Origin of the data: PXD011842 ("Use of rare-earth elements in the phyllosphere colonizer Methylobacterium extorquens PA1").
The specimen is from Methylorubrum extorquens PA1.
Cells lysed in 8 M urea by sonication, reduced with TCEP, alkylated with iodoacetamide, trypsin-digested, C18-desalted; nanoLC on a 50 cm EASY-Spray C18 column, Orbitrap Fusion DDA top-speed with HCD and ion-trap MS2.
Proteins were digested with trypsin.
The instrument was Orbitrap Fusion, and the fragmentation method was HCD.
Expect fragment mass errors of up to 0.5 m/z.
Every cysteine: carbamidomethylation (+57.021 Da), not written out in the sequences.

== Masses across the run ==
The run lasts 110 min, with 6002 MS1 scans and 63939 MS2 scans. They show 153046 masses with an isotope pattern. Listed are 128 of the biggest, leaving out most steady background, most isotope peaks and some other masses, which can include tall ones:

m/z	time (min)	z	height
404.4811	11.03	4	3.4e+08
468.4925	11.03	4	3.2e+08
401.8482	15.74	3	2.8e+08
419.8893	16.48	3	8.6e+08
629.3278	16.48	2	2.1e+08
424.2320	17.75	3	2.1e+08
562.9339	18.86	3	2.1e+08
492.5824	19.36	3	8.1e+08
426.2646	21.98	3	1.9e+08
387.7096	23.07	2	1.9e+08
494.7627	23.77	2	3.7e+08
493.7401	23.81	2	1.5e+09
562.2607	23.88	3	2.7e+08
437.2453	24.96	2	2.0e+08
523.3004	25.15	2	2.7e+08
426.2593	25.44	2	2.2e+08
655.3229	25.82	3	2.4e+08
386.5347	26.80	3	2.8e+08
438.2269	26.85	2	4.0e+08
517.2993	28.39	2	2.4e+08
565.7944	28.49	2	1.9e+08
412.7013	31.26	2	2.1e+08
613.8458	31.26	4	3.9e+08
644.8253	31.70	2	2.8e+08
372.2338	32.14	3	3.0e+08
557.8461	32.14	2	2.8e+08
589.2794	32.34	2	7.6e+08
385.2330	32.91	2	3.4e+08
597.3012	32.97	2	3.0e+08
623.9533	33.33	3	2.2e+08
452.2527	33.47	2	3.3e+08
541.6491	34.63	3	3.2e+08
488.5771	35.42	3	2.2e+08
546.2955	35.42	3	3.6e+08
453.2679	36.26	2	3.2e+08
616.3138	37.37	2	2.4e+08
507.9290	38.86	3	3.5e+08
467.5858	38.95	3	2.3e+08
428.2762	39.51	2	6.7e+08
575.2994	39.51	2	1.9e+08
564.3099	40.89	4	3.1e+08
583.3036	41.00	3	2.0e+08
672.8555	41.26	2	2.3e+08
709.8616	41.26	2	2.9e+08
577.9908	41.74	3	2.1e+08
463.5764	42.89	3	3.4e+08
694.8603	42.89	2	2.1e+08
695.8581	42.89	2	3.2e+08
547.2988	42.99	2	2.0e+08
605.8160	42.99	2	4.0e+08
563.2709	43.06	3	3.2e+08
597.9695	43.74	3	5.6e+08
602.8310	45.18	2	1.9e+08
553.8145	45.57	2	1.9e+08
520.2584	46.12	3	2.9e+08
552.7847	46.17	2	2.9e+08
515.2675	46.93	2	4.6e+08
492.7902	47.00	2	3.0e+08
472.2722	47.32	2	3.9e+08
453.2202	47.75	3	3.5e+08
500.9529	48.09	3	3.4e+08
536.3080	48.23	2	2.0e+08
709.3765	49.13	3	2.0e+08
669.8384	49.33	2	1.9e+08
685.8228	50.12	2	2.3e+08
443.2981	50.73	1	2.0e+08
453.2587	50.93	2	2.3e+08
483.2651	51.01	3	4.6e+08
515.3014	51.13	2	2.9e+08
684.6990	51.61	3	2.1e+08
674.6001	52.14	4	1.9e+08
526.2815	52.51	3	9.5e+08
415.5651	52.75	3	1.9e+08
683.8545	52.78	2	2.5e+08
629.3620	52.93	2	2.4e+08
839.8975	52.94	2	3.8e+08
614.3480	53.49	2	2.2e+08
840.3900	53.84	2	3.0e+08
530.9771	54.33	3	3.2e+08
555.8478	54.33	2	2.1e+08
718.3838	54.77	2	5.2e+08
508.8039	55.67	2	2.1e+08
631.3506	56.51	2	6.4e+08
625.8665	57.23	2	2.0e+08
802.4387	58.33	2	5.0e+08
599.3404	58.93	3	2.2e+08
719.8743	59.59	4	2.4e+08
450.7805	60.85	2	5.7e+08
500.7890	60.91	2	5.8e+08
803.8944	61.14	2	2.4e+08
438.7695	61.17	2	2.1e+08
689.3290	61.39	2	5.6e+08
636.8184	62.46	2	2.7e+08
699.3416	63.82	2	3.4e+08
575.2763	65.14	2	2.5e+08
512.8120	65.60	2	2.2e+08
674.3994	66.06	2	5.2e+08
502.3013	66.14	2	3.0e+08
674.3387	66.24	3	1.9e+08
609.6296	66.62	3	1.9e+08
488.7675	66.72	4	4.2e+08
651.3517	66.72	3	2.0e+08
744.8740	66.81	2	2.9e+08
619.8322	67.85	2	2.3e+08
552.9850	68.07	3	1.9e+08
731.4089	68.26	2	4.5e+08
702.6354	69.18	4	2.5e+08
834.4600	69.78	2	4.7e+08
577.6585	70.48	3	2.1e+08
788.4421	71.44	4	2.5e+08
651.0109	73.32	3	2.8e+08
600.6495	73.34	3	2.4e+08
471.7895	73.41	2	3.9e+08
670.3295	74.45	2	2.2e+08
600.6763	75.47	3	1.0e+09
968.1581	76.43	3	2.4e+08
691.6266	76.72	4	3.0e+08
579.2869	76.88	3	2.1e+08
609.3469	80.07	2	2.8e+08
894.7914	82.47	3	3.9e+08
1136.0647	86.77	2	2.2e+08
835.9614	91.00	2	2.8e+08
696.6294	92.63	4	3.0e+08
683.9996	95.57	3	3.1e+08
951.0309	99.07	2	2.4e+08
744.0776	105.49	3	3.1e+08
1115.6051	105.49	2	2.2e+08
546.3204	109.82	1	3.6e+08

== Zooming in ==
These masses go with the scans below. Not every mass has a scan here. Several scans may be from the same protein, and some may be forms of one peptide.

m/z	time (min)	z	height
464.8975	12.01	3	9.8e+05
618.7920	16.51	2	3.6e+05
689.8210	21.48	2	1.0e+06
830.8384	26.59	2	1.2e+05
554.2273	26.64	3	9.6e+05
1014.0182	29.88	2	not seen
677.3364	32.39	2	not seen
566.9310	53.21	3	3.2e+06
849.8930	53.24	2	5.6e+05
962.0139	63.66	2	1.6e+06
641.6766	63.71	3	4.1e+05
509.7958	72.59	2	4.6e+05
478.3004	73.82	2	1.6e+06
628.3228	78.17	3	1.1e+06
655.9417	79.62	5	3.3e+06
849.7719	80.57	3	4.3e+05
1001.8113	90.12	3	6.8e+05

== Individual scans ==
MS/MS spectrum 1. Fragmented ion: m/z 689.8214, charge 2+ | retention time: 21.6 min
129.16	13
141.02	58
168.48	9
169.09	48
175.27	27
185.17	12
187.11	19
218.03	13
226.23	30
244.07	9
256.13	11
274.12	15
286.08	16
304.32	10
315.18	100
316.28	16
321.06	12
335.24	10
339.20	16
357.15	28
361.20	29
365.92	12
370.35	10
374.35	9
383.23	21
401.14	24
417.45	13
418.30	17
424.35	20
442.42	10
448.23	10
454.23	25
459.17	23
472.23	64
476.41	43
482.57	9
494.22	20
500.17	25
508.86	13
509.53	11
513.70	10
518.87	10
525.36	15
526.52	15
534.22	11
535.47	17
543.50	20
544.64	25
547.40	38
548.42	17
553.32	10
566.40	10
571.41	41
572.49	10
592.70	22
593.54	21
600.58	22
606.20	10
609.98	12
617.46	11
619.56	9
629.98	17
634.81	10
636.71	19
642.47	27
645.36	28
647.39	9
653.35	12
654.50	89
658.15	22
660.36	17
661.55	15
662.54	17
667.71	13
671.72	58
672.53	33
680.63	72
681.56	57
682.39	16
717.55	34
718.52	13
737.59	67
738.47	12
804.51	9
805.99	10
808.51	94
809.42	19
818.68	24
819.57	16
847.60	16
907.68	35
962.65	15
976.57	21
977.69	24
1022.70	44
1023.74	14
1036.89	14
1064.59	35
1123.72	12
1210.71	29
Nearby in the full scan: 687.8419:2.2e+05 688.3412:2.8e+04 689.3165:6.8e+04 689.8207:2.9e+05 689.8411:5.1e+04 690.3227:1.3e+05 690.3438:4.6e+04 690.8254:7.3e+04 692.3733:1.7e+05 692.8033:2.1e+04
ID: APSTDVAGNGGHPQA
Match confidence: firm, 99%
Peak identities: 315.18: y_3 | 808.51: y_9 | 654.50: y_14++ | 680.63: y_7 | 737.59: y_8 | 472.23: b_5 | 141.02: a_2 | 169.09: b_2 | 1022.70: y_11 | 571.41: b_6 | 907.68: y_10 | 1064.59: b_12 | 1210.71: y_13 | 357.15: b_4 | 642.47: b_7 | 543.50: a_6 | 809.42: y_9 M+1 | 339.20: b_4-H2O | 1023.74: y_11 M+1 | 738.47: y_8 M+1 | 1123.72: y_12 | 509.53: y_5 | 256.13: b_3 | 566.40: y_6 | 572.49: b_6 M+1 | 553.32: b_6-H2O

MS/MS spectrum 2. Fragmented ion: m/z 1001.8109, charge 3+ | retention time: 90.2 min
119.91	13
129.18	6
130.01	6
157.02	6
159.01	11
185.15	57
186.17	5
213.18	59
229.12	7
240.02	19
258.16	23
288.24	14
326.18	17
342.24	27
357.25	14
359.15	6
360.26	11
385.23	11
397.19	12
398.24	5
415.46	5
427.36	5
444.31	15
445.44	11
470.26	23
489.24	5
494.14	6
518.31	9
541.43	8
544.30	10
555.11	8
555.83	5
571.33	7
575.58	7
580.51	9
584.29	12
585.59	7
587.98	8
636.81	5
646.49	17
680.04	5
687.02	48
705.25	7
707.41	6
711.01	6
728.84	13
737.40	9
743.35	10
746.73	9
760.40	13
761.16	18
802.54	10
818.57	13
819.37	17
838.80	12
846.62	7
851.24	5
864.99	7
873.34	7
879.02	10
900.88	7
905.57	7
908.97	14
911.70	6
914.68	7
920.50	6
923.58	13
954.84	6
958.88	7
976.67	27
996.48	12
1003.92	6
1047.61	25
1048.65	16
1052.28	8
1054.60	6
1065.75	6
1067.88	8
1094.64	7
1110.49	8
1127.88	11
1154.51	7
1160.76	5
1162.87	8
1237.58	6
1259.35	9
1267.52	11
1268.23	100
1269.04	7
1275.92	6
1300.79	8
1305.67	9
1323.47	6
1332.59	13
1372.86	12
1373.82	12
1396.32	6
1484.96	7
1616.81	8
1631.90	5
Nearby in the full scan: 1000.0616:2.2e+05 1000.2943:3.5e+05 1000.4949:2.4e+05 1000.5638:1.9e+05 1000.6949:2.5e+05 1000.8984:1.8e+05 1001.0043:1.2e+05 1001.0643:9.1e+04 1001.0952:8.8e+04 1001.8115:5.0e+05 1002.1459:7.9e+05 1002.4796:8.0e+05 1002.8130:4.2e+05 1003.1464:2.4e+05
ID: IVEQPSDEDREWFPDIAGTGDAMGVLR
Match confidence: firm, 99%
Peak identities: 213.18: b_2 | 185.15: a_2 | 687.02: y_14++ | 342.24: b_3 | 1047.61: y_11 | 470.26: b_4 | 646.49: y_6 | 1048.65: y_11 M+1 | 444.31: y_4 | 288.24: y_2 | 908.97: y_17-H2O++ | 760.40: y_15++ | 818.57: y_8 | 996.48: b_9-NH3 or y_18++ | 1373.82: y_14 M+1 | 1372.86: y_14 | 385.23: b_7++ | 1267.52: y_23++ | 159.01: imm(W) | 864.99: b_14++ | 1396.32: y_25++ | 427.36: y_4-NH3 | 1631.90: b_13 | 1160.76: y_12

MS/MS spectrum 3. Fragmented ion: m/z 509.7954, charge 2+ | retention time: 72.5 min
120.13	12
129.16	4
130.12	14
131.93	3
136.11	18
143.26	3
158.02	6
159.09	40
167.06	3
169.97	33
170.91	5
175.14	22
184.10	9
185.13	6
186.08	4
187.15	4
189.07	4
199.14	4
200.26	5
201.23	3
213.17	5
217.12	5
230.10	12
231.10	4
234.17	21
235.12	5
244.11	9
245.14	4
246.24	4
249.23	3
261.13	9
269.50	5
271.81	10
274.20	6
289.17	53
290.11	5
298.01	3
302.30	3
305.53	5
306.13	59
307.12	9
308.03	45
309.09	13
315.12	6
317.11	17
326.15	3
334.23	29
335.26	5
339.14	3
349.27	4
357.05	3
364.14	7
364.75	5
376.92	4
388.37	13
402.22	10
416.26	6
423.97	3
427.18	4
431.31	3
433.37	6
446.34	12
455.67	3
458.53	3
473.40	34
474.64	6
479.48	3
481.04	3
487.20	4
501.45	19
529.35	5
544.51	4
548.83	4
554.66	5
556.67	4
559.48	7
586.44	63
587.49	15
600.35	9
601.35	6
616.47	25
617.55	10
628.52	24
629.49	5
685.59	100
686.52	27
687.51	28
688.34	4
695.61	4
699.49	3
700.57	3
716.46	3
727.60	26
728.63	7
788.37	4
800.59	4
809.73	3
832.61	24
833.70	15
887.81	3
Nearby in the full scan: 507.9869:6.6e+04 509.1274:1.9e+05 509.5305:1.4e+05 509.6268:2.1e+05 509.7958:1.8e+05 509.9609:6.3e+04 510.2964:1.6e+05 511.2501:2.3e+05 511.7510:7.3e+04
ID: WFVLAQVR
Match confidence: firm, 99%
Peak identities: 685.59: y_6 | 586.44: y_5 | 306.13: a_2 | 473.40: y_4 | 334.23: b_2 | 686.52: y_6 M+1 | 832.61: y_7 | 175.14: y_1 | 833.70: y_7 M+1 | 587.49: y_5 M+1 | 120.13: imm(F) | 402.22: y_3 | 433.37: b_3 | 274.20: y_2

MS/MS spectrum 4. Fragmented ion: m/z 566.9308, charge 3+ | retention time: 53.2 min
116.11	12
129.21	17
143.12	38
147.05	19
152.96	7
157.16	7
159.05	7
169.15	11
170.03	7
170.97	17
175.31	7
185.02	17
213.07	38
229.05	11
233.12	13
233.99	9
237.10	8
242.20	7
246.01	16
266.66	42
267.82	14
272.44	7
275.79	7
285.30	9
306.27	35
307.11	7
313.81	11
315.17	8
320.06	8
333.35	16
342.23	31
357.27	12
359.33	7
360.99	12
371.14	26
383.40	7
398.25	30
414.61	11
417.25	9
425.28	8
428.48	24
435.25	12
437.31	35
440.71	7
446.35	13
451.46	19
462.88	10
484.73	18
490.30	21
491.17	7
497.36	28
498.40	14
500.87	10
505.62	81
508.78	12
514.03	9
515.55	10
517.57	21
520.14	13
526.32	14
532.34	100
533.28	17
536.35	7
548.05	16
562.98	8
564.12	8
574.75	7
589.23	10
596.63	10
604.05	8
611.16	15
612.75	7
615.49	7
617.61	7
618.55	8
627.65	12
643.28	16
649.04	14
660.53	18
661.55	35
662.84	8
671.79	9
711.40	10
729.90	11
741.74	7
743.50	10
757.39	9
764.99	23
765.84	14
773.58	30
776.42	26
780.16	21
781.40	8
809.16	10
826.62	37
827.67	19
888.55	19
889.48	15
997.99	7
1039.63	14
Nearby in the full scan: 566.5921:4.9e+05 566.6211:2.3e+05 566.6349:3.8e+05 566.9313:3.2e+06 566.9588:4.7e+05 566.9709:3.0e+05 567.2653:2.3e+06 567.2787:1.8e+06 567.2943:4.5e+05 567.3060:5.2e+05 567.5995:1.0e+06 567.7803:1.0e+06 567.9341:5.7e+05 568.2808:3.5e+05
ID: LFHVVDDPDEPEMR
Match confidence: firm, 99%
Peak identities: 532.34: y_4 | 266.66: y_4++ | 826.62: b_7 | 437.31: y_7++ | 661.55: y_5 | 306.27: y_2 | 398.25: b_3 | 497.36: b_4 | 776.42: y_6 | 827.67: b_7 M+1 | 533.28: y_4 M+1 | 435.25: y_3 | 417.25: y_3-H2O | 157.16: y_1-H2O | 175.31: y_1

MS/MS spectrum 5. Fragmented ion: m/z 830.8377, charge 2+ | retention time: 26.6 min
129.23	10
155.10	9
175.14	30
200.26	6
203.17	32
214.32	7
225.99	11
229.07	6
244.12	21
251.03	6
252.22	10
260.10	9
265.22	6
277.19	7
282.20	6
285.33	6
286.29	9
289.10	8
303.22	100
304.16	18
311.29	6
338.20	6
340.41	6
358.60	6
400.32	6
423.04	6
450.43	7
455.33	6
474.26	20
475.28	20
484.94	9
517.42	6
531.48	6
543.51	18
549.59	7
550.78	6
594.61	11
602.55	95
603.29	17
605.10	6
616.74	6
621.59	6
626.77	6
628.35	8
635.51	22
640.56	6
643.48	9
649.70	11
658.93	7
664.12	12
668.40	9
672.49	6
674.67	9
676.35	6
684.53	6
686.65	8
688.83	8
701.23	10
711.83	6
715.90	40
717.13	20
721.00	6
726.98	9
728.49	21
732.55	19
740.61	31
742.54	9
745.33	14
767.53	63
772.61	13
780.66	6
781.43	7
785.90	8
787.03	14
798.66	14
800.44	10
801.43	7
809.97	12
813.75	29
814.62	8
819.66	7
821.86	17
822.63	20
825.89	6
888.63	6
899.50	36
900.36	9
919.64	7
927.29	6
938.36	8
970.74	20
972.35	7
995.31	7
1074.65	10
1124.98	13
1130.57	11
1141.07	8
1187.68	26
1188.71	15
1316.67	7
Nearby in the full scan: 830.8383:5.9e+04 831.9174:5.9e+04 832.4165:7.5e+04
ID: VMNEGCATYCHYR
Match confidence: firm, 99%
Peak identities: 715.90: y_11++ | 899.50: y_6 | 203.17: a_2 | 175.14: y_1 | 1187.68: y_9 | 635.51: y_4 | 970.74: y_7 | 475.28: y_3 | 474.26: b_4 | 821.86: prec-H2O++ | 1188.71: y_9 M+1 | 798.66: y_5 | 745.33: b_7-NH3 | 594.61: y_9++ | 1130.57: y_8 | 900.36: y_6 M+1 | 450.43: y_6++ | 658.93: y_10++ | 1316.67: y_10 | 531.48: b_5 | 338.20: y_2

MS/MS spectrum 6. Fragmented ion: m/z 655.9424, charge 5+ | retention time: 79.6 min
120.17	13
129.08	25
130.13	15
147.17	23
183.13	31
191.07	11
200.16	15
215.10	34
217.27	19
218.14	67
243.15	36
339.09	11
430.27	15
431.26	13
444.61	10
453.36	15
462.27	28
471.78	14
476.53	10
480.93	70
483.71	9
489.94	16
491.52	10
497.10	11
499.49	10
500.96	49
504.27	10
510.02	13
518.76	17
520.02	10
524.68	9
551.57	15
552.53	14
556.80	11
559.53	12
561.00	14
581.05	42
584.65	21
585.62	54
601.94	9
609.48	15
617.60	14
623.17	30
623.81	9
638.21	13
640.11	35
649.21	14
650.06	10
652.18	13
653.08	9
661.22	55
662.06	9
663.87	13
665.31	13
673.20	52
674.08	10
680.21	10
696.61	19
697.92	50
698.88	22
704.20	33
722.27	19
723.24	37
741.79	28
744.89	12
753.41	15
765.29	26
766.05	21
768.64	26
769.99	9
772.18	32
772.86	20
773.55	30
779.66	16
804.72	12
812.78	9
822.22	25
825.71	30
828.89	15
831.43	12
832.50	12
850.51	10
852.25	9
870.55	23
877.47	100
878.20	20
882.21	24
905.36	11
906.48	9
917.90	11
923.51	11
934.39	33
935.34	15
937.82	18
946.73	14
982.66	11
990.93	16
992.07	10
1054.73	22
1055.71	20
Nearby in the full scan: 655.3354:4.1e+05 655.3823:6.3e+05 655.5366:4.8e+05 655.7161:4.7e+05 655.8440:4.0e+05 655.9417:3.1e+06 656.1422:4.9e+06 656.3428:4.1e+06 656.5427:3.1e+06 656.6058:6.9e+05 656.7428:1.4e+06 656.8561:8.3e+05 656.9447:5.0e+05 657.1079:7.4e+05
ID: no confident match

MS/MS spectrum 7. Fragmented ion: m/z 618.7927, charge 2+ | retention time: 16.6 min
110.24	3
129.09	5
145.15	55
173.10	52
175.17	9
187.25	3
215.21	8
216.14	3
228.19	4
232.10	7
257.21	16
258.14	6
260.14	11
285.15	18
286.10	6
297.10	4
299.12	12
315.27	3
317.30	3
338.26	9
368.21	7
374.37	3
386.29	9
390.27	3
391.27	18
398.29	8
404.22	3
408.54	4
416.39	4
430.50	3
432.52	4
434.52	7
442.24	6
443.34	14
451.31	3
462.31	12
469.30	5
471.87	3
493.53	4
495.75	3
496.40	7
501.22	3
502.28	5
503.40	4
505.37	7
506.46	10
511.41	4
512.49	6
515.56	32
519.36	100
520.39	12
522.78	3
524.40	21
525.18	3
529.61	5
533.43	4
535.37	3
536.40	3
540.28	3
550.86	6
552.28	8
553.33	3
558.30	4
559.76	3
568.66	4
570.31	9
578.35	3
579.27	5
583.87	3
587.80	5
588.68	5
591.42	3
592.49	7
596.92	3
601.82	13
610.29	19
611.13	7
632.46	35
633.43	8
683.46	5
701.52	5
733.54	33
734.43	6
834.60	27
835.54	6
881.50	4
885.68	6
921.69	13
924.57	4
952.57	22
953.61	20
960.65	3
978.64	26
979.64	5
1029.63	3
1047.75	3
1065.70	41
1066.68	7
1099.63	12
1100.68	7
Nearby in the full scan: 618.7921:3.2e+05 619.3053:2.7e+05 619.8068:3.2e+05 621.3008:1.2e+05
ID: HFAQQEASYR
Match confidence: good, 90%
Peak identities: 952.57: y_8 | 285.15: b_2 | 257.21: a_2 | 1099.63: y_9 | 175.17: y_1 | 338.26: y_2 or b_3-H2O | 1100.68: y_9 M+1 | 496.40: y_4

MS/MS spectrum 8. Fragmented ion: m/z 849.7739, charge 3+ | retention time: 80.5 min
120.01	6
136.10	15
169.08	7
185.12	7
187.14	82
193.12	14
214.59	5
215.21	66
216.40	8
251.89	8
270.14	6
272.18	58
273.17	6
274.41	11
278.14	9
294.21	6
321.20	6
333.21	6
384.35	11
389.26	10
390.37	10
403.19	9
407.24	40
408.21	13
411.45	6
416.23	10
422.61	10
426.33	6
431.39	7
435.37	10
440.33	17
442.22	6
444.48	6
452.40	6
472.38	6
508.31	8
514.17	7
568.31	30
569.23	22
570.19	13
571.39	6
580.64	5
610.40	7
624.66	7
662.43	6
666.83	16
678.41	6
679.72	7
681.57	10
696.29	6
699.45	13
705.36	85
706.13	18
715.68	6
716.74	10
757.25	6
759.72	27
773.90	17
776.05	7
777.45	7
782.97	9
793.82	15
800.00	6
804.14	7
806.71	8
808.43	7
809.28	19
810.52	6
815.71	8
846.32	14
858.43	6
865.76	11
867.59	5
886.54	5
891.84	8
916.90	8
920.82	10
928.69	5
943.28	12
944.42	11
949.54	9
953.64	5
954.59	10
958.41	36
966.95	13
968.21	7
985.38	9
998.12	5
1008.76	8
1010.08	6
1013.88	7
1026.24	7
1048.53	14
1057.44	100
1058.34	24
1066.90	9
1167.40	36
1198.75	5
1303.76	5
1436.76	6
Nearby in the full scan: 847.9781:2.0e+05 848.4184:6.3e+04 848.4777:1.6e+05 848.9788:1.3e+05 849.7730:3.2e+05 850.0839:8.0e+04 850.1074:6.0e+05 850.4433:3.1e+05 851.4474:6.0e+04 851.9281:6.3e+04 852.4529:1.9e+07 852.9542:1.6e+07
ID: TLGYPTANLALESCGLAHGIYAVR
Match confidence: firm, 99%
Peak identities: 1057.44: y_20++ | 705.36: y_20+++ | 187.14: a_2 | 215.21: b_2 | 272.18: b_3 | 407.24: a_4 | 1167.40: y_22++ | 958.41: y_18++ | 759.72: y_21+++ | 809.28: y_15++ | 773.90: y_14++ | 666.83: b_13++ or y_19-H2O+++ | 136.10: imm(Y) | 865.76: y_16++ | 274.41: y_2 | 716.74: y_13++ | 435.37: b_4 or y_12+++ | 508.31: y_4 | 1008.76: y_19++ | 514.17: b_5-H2O | 678.41: y_6 | 886.54: y_8 | 1303.76: y_12

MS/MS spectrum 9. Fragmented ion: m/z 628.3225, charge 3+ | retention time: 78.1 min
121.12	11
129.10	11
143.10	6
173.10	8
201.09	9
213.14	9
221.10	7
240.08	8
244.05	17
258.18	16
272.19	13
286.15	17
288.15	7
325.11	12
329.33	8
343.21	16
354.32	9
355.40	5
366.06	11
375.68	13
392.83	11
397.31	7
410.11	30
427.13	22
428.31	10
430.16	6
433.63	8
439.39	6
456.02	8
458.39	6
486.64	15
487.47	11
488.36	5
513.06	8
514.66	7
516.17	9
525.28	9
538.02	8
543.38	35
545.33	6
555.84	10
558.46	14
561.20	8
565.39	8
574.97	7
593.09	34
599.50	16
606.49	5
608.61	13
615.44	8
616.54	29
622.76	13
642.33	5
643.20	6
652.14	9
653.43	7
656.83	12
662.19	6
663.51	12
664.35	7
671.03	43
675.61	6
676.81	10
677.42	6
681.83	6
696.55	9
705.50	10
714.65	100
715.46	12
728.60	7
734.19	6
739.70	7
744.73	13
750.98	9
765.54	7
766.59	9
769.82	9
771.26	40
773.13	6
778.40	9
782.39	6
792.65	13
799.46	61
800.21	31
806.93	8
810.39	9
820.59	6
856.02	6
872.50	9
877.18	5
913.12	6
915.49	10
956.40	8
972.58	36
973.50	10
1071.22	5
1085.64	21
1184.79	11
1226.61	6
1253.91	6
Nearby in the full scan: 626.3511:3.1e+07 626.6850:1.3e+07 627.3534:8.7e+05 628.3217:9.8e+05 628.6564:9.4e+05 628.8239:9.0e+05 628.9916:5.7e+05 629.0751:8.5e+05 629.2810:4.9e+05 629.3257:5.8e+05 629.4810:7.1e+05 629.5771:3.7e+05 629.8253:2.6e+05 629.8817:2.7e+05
ID: DGLGLSGVVIGHDFHFGR
Match confidence: firm, 99%
Peak identities: 714.65: y_13++ | 799.46: y_15++ | 671.03: y_12++ | 771.26: y_14++ | 972.58: y_8 | 543.38: b_6 or y_9++ | 593.09: y_10++ | 1085.64: y_9 | 286.15: b_3 | 343.21: b_4 | 258.18: a_3 | 663.51: y_5 | 1184.79: y_10 | 973.50: y_8 M+1 | 915.49: y_7 | 778.40: y_6 | 525.28: b_6-H2O | 173.10: b_2 | 664.35: y_5 M+1 | 458.39: y_7++ | 856.02: y_16++ | 642.33: y_11++

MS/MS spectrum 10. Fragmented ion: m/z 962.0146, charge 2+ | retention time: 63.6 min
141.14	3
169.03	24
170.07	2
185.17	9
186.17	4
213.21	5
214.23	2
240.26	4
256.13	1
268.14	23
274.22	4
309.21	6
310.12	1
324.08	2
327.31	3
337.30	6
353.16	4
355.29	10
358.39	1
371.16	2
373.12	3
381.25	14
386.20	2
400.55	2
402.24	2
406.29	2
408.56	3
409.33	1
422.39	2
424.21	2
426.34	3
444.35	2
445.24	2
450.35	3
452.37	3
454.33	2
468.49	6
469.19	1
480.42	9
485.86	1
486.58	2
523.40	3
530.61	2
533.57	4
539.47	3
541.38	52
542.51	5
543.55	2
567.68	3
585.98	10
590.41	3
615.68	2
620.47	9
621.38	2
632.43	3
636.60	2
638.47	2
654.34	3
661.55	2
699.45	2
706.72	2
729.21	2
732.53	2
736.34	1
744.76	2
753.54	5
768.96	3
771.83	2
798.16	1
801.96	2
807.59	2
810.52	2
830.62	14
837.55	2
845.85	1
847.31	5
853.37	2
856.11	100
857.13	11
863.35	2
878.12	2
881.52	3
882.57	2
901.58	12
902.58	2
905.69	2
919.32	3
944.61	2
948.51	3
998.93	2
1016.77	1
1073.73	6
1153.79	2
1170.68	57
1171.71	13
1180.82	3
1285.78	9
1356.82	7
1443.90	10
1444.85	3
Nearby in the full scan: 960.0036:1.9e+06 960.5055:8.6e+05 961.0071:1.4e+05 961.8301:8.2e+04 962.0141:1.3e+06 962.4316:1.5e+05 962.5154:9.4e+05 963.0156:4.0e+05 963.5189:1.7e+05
ID: IVPAVSADPGDAPISSSAIR
Match confidence: firm, 99%
Peak identities: 856.11: y_18++ | 1170.68: y_12 | 830.62: y_8 | 381.25: b_4 | 1171.71: y_12 M+1 | 901.58: y_9 | 585.98: y_12++ | 1443.90: y_15 | 1285.78: y_13 | 480.42: b_5 | 185.17: a_2 | 620.47: y_6 or b_7-H2O | 1356.82: y_14 | 1073.73: y_11 | 213.21: b_2 | 753.54: b_8 | 533.57: y_5 | 1444.85: y_15 M+1 | 452.37: a_5 | 539.47: a_6 | 807.59: y_17++ | 638.47: b_7 | 905.69: y_19++ | 902.58: y_9 M+1

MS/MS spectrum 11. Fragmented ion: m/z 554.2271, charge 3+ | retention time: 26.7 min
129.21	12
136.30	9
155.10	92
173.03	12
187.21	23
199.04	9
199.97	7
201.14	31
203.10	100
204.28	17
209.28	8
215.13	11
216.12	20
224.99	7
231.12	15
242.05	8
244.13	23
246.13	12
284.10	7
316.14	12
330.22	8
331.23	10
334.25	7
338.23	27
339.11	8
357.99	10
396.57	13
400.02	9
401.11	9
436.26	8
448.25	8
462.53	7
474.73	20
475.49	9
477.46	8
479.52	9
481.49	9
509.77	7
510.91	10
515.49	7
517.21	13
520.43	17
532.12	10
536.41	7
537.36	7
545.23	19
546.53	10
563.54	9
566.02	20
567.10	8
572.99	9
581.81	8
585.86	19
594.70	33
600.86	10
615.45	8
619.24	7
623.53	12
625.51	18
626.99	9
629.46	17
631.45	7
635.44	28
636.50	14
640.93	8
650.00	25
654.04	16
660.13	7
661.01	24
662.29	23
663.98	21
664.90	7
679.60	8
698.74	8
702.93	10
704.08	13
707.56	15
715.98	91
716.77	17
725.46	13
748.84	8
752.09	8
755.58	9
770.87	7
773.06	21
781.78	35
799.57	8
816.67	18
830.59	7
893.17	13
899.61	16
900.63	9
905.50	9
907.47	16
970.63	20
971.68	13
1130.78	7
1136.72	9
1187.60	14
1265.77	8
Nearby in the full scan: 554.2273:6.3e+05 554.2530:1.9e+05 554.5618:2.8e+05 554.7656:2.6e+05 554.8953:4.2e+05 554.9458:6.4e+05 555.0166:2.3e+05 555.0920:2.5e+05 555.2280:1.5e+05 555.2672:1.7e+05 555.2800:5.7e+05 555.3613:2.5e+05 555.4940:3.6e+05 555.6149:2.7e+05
Same neutral mass as scan 5, at another charge and at about the same time. The peaks in common include scan 5's y_2, y_4, y_6, y_7, y_8, y_9, y_9++ and y_11++.
ID: VMNEGCATYCHYR
Match confidence: firm, 99%
Peak identities: 203.10: a_2 | 715.98: y_11++ | 781.78: y_12++ | 594.70: y_9++ | 635.44: y_4 | 338.23: y_2 | 662.29: b_11++ | 970.63: y_7 | 566.02: y_8++ | 899.61: y_6 | 231.12: b_2 | 1187.60: y_9 | 636.50: y_4 M+1 | 971.68: y_7 M+1 | 900.63: y_6 M+1 | 400.02: y_5++ | 136.30: imm(Y) | 1130.78: y_8

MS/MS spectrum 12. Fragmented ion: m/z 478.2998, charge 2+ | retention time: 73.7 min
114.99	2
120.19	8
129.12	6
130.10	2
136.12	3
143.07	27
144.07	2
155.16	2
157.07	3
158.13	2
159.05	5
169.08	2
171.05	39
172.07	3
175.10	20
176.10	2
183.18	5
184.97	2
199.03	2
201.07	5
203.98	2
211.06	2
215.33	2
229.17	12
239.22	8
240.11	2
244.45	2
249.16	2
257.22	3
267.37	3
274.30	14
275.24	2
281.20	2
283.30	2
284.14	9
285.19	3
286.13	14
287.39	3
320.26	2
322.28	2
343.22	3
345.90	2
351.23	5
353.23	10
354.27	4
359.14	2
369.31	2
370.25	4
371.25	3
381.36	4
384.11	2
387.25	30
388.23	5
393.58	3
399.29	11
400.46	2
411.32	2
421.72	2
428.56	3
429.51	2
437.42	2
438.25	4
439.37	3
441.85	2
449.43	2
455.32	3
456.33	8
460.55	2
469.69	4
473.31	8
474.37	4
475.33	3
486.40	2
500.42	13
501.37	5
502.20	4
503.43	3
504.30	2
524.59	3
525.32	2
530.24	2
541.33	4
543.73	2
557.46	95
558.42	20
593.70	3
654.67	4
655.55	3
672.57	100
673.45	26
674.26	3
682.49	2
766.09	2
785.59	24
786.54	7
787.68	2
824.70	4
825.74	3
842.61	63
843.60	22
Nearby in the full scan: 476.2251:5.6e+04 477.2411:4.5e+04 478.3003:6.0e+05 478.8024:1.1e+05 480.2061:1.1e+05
ID: LGLDGLIVR
Match confidence: firm, 99%
Peak identities: 672.57: y_6 | 557.46: y_5 | 842.61: y_8 | 171.05: b_2 | 387.25: y_3 | 143.07: a_2 | 673.45: y_6 M+1 | 785.59: y_7 | 843.60: y_8 M+1 | 175.10: y_1 | 558.42: y_5 M+1 | 274.30: y_2 | 500.42: y_4 | 399.29: b_4 | 284.14: b_3 | 456.33: b_5 | 786.54: y_7 M+1 | 501.37: y_4 M+1 | 388.23: y_3 M+1 | 381.36: b_4-H2O | 438.25: b_5-H2O | 257.22: y_2-NH3 | 682.49: b_7 | 369.31: y_3-H2O | 400.46: b_4 M+1

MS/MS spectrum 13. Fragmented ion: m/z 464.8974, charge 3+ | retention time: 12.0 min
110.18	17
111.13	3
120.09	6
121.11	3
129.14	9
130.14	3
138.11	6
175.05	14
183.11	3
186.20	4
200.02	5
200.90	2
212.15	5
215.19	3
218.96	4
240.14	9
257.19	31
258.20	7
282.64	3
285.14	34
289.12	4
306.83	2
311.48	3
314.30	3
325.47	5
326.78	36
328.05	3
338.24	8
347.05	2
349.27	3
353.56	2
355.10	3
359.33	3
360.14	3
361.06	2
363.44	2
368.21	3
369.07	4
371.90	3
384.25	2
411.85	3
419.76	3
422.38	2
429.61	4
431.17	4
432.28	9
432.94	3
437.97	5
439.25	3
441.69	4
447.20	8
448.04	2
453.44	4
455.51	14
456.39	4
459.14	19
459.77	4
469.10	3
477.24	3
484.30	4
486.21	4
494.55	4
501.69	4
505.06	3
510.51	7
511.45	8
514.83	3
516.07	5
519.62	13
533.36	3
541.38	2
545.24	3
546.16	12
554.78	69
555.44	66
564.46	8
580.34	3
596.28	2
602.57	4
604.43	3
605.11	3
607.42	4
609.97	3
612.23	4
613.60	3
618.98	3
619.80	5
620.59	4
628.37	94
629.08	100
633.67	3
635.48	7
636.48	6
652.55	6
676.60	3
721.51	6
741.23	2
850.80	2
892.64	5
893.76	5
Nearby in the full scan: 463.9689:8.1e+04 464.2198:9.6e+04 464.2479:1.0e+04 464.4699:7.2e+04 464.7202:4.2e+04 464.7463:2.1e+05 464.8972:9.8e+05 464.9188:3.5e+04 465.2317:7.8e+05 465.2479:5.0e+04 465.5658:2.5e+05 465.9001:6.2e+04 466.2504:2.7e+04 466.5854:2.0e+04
ID: HFAQQEASYRR
Match confidence: firm, 99%
Peak identities: 628.37: y_10++ | 554.78: y_9++ | 326.78: y_5++ | 285.14: b_2 | 257.19: a_2 | 459.14: prec-H2O+++ | 110.18: imm(H) | 455.51: y_7++ | 175.05: y_1 | 519.62: y_8++ | 546.16: y_9-H2O++ or y_9-NH3++ | 338.24: b_3-H2O | 120.09: imm(F) | 484.30: b_4 | 612.23: b_5

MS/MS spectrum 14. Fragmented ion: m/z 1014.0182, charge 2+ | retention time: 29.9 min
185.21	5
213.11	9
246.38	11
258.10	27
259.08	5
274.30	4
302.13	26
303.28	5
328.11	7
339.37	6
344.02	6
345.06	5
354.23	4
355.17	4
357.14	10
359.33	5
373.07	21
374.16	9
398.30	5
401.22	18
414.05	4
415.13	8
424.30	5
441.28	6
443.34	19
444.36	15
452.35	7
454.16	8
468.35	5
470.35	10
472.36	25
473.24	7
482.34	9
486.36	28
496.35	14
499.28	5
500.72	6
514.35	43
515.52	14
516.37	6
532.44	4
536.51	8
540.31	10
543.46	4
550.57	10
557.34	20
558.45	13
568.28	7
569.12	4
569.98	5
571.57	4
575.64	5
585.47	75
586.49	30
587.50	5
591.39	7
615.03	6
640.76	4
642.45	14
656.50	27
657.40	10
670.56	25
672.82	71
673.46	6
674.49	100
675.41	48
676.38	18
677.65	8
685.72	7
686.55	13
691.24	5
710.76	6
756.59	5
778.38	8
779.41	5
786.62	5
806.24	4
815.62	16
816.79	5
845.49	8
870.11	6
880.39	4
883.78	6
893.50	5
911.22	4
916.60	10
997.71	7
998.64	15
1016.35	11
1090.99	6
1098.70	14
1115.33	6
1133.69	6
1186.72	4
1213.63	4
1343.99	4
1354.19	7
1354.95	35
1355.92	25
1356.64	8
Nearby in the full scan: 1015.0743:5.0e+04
ID: no reliable match

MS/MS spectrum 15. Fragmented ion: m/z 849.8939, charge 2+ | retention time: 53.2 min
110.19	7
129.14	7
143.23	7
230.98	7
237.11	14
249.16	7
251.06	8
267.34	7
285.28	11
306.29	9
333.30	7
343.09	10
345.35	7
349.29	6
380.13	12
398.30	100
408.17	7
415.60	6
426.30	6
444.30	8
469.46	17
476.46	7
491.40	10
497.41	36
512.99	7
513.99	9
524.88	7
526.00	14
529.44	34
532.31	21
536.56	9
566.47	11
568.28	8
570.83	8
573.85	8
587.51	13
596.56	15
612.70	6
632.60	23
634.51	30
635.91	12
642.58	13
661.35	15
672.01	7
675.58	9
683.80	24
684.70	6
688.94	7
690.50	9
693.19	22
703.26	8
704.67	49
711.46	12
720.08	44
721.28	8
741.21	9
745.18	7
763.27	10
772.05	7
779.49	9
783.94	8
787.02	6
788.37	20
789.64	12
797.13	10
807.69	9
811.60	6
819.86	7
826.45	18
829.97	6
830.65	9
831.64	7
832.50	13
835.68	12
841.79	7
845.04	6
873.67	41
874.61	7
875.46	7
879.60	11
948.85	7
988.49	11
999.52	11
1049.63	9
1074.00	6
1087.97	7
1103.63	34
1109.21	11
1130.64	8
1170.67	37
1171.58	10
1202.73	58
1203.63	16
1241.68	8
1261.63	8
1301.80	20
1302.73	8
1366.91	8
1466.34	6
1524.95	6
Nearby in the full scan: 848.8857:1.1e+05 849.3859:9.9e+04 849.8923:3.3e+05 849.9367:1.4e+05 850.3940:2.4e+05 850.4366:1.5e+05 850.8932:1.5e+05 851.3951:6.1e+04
Same neutral mass as scan 4, in a different charge state and at about the same time. Recurring here: scan 4's b_3, b_4, b_7, y_2, y_4 and y_5.
ID: LFHVVDDPDEPEMR
Match confidence: firm, 99%
Peak identities: 398.30: b_3 | 1202.73: y_10 | 720.08: y_12++ | 873.67: y_7 | 497.41: b_4 | 1103.63: y_9 | 532.31: y_4 | 1301.80: y_11 | 826.45: b_7 | 469.46: a_4 | 1203.63: y_10 M+1 | 661.35: y_5 | 596.56: b_5 | 642.58: y_11-H2O++ | 711.46: b_6 | 988.49: y_8 | 763.27: b_13++ | 306.29: y_2 | 1302.73: y_11 M+1 | 874.61: y_7 M+1 | 110.19: imm(H) | 1524.95: b_13

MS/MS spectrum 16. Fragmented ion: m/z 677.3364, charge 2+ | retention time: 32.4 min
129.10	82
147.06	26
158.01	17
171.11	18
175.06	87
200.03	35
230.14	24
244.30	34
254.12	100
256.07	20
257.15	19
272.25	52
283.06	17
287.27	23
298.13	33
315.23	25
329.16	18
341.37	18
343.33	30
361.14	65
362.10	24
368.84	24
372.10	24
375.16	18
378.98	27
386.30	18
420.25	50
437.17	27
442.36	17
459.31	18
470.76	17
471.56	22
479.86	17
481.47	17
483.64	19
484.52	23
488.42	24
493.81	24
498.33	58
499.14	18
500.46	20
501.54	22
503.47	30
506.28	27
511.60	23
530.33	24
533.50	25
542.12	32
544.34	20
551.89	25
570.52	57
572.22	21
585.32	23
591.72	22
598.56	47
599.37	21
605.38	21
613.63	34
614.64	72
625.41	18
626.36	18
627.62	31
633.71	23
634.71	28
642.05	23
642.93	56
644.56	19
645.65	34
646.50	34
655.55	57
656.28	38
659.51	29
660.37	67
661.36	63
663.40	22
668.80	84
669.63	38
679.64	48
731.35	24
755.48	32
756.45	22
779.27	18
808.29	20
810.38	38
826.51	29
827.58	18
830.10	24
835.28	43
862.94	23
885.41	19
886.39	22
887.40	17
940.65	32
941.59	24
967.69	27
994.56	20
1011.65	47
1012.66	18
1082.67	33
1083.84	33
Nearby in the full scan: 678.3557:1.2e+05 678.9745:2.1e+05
ID: ASLAANAEQHWR
Match confidence: firm, 99%
Peak identities: 254.12: b_3-H2O | 175.06: y_1 | 668.80: prec-H2O++ | 361.14: y_2 | 498.33: y_3 | 272.25: b_3 | 598.56: y_10++ | 1011.65: y_8 | 244.30: a_3 | 1082.67: y_9 | 940.65: y_7 | 755.48: y_5 | 542.12: y_9++ | 343.33: b_4 | 826.51: y_6 | 506.28: y_8++ | 315.23: a_4 | 941.59: y_7 M+1 | 642.05: y_11++ | 499.14: y_3 M+1 | 827.58: y_6 M+1 | 1012.66: y_8 M+1 | 386.30: a_5 | 470.76: y_7++

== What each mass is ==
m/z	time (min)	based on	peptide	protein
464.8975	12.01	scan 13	HFAQQEASYRR	SpoVR family protein (A0AAX3WQ18)
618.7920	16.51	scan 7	HFAQQEASYR	SpoVR family protein (A0AAX3WQ18)
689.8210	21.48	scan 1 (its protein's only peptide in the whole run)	APSTDVAGNGGHPQA	lspA (rests on one peptide)
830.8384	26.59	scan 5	VMNEGCATYCHYR	SpoVR family protein (A0AAX3WQ18)
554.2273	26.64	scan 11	VMNEGCATYCHYR	SpoVR family protein (A0AAX3WQ18)
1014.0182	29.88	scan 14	unlabelled	-
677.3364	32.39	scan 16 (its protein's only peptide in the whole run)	ASLAANAEQHWR	Uncharacterized protein (A0AAX3WKD2) (rests on one peptide)
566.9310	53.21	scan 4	LFHVVDDPDEPEMR	SpoVR family protein (A0AAX3WQ18)
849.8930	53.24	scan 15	LFHVVDDPDEPEMR	SpoVR family protein (A0AAX3WQ18)
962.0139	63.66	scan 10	IVPAVSADPGDAPISSSAIR	Riboflavin biosynthesis protein (A0AAX3WIU7)
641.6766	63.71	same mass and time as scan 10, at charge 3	IVPAVSADPGDAPISSSAIR	Riboflavin biosynthesis protein (A0AAX3WIU7)
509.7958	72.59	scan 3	WFVLAQVR	Riboflavin biosynthesis protein (A0AAX3WIU7)
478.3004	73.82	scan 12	LGLDGLIVR	Riboflavin biosynthesis protein (A0AAX3WIU7)
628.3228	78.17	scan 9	DGLGLSGVVIGHDFHFGR	Riboflavin biosynthesis protein (A0AAX3WIU7)
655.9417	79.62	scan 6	unlabelled	-
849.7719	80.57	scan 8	TLGYPTANLALESCGLAHGIYAVR	Riboflavin biosynthesis protein (A0AAX3WIU7)
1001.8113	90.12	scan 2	IVEQPSDEDREWFPDIAGTGDAMGVLR	SpoVR family protein (A0AAX3WQ18)

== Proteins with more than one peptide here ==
- Scans 2, 4, 5, 7, 11, 13 and 15: 5 peptides of SpoVR family protein (KEC54_11765, A0AAX3WQ18, Methylorubrum extorquens). These scans cover residues 83-93, 290-302, 358-384 and 410-423 of its 523 residues.
- Scans 3, 8, 9, 10 and 12: 5 peptides of Riboflavin biosynthesis protein (KEC54_02015, A0AAX3WIU7, Methylorubrum extorquens). These scans cover residues 104-112, 133-150, 172-191, 210-217 and 225-248 of its 337 residues.